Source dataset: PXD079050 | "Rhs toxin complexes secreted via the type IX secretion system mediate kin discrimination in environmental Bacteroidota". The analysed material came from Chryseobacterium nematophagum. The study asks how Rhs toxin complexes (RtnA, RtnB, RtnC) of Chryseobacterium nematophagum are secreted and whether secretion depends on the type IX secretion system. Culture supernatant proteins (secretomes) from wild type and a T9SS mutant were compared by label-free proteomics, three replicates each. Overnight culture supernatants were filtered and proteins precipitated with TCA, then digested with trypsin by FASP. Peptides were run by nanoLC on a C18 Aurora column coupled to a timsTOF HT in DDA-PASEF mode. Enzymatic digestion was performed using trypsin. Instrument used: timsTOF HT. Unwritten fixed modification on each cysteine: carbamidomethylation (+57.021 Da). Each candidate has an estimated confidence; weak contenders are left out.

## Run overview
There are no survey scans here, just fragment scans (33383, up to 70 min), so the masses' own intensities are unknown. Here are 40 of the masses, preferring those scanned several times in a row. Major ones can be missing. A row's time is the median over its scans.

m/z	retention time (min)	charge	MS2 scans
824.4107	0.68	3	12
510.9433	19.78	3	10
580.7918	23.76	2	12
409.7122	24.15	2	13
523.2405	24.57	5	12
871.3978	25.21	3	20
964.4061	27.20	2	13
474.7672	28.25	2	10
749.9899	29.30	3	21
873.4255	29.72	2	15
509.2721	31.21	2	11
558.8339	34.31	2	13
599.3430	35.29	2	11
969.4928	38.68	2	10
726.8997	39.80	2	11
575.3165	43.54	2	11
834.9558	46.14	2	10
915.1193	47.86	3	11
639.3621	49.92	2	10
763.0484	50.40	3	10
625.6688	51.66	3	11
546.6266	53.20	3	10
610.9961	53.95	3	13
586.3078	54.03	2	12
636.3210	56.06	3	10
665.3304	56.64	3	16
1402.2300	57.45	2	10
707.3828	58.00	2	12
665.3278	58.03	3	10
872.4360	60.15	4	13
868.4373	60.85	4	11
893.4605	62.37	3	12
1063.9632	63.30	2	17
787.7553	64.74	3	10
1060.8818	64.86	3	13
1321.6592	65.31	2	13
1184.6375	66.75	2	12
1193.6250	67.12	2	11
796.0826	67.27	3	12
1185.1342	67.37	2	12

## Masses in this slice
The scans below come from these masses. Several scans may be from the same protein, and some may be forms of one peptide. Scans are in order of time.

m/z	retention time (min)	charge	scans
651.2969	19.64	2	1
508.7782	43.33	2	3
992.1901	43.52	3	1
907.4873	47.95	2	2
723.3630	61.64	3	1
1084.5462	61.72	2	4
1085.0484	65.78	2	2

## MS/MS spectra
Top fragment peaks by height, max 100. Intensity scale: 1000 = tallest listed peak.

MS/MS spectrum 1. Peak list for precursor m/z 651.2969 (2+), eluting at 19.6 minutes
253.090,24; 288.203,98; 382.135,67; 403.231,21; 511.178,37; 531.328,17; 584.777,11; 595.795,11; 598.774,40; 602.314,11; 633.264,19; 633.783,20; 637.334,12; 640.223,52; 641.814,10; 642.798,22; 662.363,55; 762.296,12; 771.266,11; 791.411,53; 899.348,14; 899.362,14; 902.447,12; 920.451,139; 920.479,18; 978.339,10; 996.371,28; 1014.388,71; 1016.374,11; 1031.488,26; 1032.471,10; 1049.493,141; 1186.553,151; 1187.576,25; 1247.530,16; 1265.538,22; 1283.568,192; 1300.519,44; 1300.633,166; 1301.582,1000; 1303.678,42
Peak assignments: 288.203 is y2; 642.798 is p-NH3++; 1014.388 is b9; 1187.576 is y10
Top candidate: NFGGRDDDHLR (toss-up) or NFGGRDDHDLR (long shot)
These differ by one swap of neighbours.

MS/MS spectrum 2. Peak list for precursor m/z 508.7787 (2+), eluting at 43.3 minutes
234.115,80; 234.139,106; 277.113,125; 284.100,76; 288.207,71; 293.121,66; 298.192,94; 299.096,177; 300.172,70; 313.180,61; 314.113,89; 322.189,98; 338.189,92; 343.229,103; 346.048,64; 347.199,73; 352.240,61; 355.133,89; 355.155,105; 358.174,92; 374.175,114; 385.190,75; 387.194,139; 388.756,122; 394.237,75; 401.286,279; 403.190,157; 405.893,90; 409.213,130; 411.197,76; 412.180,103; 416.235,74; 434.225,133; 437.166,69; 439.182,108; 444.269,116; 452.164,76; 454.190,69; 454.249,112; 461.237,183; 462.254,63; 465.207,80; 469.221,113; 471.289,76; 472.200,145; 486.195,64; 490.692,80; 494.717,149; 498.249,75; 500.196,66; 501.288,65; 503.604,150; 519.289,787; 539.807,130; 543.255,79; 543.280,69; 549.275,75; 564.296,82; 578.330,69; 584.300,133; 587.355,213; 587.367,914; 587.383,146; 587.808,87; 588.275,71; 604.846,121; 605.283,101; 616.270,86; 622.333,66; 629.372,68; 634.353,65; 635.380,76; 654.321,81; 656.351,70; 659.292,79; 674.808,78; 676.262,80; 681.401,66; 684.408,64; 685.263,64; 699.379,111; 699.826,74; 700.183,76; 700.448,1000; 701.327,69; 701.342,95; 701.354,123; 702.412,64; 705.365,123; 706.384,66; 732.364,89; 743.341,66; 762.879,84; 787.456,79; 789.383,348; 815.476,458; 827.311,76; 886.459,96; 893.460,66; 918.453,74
Peak assignments: 299.096 is b4-H2O; 401.286 is y3; 412.180 is b5-H2O; 587.367 is y4; 588.275 is a6; 616.270 is b6; 700.448 is y5; 815.476 is y6
Top candidate: GGSDIWLIR (likely) or GGSDIWLLR (long shot)
The I/L forms fit the peaks equally well.

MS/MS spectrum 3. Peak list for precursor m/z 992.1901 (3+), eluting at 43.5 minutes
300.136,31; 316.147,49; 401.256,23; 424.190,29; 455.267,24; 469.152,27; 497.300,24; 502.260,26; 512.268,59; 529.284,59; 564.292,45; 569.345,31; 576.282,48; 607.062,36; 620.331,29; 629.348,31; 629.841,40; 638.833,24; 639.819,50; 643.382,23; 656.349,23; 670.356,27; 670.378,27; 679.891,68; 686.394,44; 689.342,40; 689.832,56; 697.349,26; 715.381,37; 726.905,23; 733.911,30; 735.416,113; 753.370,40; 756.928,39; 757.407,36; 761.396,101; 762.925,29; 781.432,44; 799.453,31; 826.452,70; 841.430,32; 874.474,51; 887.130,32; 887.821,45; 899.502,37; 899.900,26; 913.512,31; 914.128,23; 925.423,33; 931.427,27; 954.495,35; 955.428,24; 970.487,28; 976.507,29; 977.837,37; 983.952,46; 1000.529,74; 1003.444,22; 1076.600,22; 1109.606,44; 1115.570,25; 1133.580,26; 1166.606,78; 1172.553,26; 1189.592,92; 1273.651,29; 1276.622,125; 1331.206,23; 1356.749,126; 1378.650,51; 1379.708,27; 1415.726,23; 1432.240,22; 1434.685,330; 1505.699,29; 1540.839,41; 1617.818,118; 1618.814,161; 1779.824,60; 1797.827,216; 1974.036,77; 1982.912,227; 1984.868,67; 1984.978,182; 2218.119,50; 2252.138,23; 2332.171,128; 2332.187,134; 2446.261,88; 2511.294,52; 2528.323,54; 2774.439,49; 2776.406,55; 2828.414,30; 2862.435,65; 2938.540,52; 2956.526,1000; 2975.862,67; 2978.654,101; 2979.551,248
Peak assignments: 316.147 is b3; 502.260 is y8++; 512.268 is b5-H2O; 529.284 is b10++; 564.292 is b11-NH3++; 576.282 is y4; 620.331 is b12-H2O++; 629.348 is b12++; 670.356 is b13-NH3++; 689.342 is y12++; 726.905 is b14-NH3++; 735.416 is b14++; 753.370 is y14++; 757.407 is b7; 761.396 is y6; 799.453 is b16++; 874.474 is y7; 954.495 is y27+++; 1000.529 is b9; 1166.606 is y22++; 1172.553 is y10-NH3; 1189.592 is y10; 1273.651 is y24++; 1276.622 is y11; 1356.749 is b13; 1434.685 is y13; 1505.699 is y14; 1540.839 is b15; 1618.814 is y15; 2218.119 is y21; 2332.171 is y22; 2511.294 is b25-NH3; 2528.323 is b25; 2774.439 is y26; 2828.414 is b27
Top candidate: LSDITLNKDGSIVLAGTSGEELGKENWK (near certain)

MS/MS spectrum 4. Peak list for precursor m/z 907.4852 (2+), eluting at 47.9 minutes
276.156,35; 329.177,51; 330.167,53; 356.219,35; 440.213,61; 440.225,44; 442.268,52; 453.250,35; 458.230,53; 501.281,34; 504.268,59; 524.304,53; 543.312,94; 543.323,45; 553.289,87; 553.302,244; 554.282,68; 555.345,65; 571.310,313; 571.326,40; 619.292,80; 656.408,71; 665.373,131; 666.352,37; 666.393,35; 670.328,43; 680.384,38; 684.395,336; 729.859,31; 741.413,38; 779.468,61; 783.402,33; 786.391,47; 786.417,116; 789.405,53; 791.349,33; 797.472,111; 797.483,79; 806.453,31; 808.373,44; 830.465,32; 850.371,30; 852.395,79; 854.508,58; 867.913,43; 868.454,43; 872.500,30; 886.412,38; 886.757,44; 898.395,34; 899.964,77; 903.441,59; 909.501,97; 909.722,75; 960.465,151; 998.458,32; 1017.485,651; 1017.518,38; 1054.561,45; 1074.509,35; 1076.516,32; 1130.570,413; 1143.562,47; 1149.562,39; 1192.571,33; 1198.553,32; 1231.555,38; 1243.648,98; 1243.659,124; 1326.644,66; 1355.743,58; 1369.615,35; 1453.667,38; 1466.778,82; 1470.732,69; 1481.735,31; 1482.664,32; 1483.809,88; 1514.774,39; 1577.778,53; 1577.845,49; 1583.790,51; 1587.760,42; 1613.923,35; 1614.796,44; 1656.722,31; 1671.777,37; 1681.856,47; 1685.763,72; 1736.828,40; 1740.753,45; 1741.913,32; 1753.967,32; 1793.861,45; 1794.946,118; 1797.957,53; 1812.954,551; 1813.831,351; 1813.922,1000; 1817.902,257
Peak assignments: 276.156 is y2; 330.167 is b3; 440.213 is b4-H2O; 442.268 is internal LSQL; 458.230 is b4; 504.268 is y4; 543.312 is a5; 553.302 is b5-H2O; 554.282 is b5-NH3; 571.310 is b5; 619.292 is y5; 684.395 is b6; 779.468 is b7-H2O; 786.417 is y15++; 789.405 is y7; 797.472 is b7; 854.508 is b8; 886.412 is y8-NH3; 903.441 is y8; 960.465 is y9; 1017.485 is y10; 1130.570 is y11; 1243.648 is y12; 1466.778 is y14-H2O
Top candidate: ELSQLILGGNGIDEVEK (near certain)

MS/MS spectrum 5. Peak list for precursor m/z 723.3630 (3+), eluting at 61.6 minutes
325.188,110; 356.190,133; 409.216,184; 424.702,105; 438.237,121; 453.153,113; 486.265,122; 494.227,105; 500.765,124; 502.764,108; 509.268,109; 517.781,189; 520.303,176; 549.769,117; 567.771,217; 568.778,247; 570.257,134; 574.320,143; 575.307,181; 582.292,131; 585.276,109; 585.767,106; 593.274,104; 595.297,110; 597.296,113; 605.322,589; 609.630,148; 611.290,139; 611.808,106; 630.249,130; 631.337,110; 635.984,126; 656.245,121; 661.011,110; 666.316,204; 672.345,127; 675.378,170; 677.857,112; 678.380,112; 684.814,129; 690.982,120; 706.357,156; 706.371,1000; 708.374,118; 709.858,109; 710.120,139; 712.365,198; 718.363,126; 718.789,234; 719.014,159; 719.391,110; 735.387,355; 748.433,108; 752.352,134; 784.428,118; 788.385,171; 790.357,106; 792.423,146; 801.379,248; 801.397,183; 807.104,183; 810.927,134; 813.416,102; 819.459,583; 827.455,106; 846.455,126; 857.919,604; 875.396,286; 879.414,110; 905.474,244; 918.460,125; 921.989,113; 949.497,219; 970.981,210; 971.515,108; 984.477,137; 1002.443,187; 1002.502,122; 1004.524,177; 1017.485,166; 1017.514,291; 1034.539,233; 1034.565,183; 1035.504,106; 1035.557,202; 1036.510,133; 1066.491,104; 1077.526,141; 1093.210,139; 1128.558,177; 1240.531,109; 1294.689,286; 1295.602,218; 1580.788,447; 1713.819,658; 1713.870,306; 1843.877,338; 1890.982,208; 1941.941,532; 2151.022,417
Peak assignments: 356.190 is b3; 486.265 is y4-H2O; 509.268 is y9-NH3++; 517.781 is y9++; 574.320 is y10++; 605.322 is y5; 706.371 is y6; 810.927 is y14-H2O++; 819.459 is y7; 970.981 is y17++; 1017.514 is y9-NH3; 1034.539 is y9; 1294.689 is y11
Top candidate: NIQSSTQDFLSQITTTLDR (very likely)

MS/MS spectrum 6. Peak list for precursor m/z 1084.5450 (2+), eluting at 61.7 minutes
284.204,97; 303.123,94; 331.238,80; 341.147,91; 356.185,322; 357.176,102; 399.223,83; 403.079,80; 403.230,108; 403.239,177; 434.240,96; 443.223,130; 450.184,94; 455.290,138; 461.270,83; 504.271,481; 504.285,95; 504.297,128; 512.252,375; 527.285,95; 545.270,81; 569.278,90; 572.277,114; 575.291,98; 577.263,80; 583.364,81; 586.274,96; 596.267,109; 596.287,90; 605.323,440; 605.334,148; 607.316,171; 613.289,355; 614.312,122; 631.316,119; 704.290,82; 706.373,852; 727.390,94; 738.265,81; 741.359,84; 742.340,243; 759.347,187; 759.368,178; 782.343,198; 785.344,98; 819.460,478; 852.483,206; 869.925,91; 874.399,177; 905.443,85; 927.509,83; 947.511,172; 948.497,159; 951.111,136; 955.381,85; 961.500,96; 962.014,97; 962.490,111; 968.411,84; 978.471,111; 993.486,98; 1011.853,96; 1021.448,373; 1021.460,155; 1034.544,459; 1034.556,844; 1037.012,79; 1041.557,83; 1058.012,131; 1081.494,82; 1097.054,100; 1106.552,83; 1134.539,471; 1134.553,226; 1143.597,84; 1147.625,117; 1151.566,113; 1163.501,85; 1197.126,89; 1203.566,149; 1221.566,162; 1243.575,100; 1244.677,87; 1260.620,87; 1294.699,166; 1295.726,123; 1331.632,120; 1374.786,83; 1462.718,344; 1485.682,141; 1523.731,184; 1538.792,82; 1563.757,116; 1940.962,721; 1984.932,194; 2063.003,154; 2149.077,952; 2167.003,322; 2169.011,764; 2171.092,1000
The same neutral mass as scan 5, at another charge and at about the same time. The peaks in common include scan 5's y5, y6, y7, y9 and y11.
Peak assignments: 403.230 is y3; 443.223 is b4; 504.271 is y4; 512.252 is b5-H2O; 605.323 is y5; 613.289 is b6-H2O; 631.316 is b6; 706.373 is y6; 741.359 is b7-H2O; 742.340 is b7-NH3; 759.368 is b7; 819.460 is y7; 874.399 is b8; 947.511 is y8; 1021.460 is b9; 1034.544 is y9; 1106.552 is a10; 1134.539 is b10; 1147.625 is y10; 1203.566 is b11-H2O; 1221.566 is b11; 1294.699 is y11; 1331.632 is b12-H2O; 1462.718 is b13; 1563.757 is b14; 1940.962 is y17
Top candidate: NIQSSTQDFLSQITTTLDR (near certain)

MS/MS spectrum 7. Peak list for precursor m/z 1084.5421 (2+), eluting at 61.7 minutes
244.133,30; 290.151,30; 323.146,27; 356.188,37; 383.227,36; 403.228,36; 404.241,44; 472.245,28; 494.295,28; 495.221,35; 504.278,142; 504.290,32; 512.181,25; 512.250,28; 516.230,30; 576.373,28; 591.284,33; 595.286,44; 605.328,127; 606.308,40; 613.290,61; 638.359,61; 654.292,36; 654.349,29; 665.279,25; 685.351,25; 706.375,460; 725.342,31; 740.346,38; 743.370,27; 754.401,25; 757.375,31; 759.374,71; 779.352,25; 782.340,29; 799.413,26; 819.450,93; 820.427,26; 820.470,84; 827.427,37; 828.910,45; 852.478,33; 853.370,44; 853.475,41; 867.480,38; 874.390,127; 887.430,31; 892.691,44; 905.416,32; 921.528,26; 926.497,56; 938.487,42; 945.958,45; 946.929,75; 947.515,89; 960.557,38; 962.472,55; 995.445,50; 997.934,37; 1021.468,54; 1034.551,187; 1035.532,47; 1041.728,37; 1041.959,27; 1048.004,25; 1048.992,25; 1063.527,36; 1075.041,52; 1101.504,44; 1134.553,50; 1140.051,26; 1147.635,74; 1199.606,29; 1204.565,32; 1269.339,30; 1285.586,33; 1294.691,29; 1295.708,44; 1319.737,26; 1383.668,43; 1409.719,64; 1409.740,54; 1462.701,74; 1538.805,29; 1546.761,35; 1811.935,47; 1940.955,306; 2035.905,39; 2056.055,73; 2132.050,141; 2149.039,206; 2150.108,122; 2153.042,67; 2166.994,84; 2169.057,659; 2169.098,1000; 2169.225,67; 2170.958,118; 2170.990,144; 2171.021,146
The same neutral mass as scan 5, in a different charge state and at about the same time. Shared peaks include that scan's b3, y5, y6, y7, y9 and y11.
Peak assignments: 290.151 is y2; 356.188 is b3; 403.228 is y3; 504.278 is y4; 512.250 is b5-H2O; 605.328 is y5; 613.290 is b6-H2O; 706.375 is y6; 759.374 is b7; 819.450 is y7; 874.390 is b8; 947.515 is y8; 962.472 is y17-NH3++; 1021.468 is b9; 1034.551 is y9; 1134.553 is b10; 1147.635 is y10; 1204.565 is b11-NH3; 1294.691 is y11; 1409.719 is y12; 1462.701 is b13; 1546.761 is b14-NH3; 1940.955 is y17
Top candidate: NIQSSTQDFLSQITTTLDR (near certain)

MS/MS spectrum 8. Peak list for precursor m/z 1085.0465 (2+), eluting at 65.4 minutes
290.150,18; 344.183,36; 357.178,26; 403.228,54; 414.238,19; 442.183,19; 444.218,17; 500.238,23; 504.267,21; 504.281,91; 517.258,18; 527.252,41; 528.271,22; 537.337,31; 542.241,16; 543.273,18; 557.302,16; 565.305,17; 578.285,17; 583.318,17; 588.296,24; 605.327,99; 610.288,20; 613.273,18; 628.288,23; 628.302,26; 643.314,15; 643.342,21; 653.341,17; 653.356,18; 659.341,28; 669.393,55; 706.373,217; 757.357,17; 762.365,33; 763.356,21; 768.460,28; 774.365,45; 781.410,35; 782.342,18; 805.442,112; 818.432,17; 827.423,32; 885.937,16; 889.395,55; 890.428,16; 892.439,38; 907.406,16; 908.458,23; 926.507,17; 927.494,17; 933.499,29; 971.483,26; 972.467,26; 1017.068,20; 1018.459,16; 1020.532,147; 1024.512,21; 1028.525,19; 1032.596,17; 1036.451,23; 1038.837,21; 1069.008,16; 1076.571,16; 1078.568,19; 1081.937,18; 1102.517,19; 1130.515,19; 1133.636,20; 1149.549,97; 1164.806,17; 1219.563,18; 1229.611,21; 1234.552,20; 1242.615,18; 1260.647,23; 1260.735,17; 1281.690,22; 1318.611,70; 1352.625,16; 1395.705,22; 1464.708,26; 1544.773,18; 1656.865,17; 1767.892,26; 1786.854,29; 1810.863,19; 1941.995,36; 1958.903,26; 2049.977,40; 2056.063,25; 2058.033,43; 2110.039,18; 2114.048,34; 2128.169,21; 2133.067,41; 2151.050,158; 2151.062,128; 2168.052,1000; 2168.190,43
Peak assignments: 290.150 is y2; 357.178 is b3; 403.228 is y3; 504.281 is y4; 527.252 is b5-H2O; 588.296 is y5-NH3; 605.327 is y5; 628.288 is b6-H2O; 706.373 is y6; 774.365 is b7; 805.442 is y7; 889.395 is b8; 933.499 is y8; 1018.459 is b9-H2O; 1020.532 is y9; 1036.451 is b9; 1133.636 is y10; 1149.549 is b10; 1219.563 is b11-NH3; 1395.705 is y12
Top candidate: DLQSTTQDFLSQVTTTLDR (near certain)

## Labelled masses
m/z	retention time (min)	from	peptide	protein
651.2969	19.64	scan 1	NFGGRDDDHLR (uncertain)	T9SS C-terminal target domain-containing protein (A0A3M7L8L5), if the peptide is right
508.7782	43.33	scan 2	GGSDIWLIR (I or L uncertain)	T9SS C-terminal target domain-containing protein (A0A3M7L8L5)
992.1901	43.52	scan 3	LSDITLNKDGSIVLAGTSGEELGKENWK	T9SS C-terminal target domain-containing protein (A0A3M7L8L5)
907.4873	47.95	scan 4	ELSQLILGGNGIDEVEK	T9SS C-terminal target domain-containing protein (A0A3M7L8L5)
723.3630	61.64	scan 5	NIQSSTQDFLSQITTTLDR	T9SS C-terminal target domain-containing protein (A0A3M7L8L5)
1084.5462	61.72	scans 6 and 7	NIQSSTQDFLSQITTTLDR	T9SS C-terminal target domain-containing protein (A0A3M7L8L5)
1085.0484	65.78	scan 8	DLQSTTQDFLSQVTTTLDR	a variant or close relative of T9SS C-terminal target domain-containing protein (A0A3M7L8L5)

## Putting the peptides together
- Scans 2, 3, 4, 5, 6, 7 and 8: 5 peptides of T9SS C-terminal target domain-containing protein (D1632_15385, A0A3M7L8L5) or of its close relatives. Scan 1 may belong here too.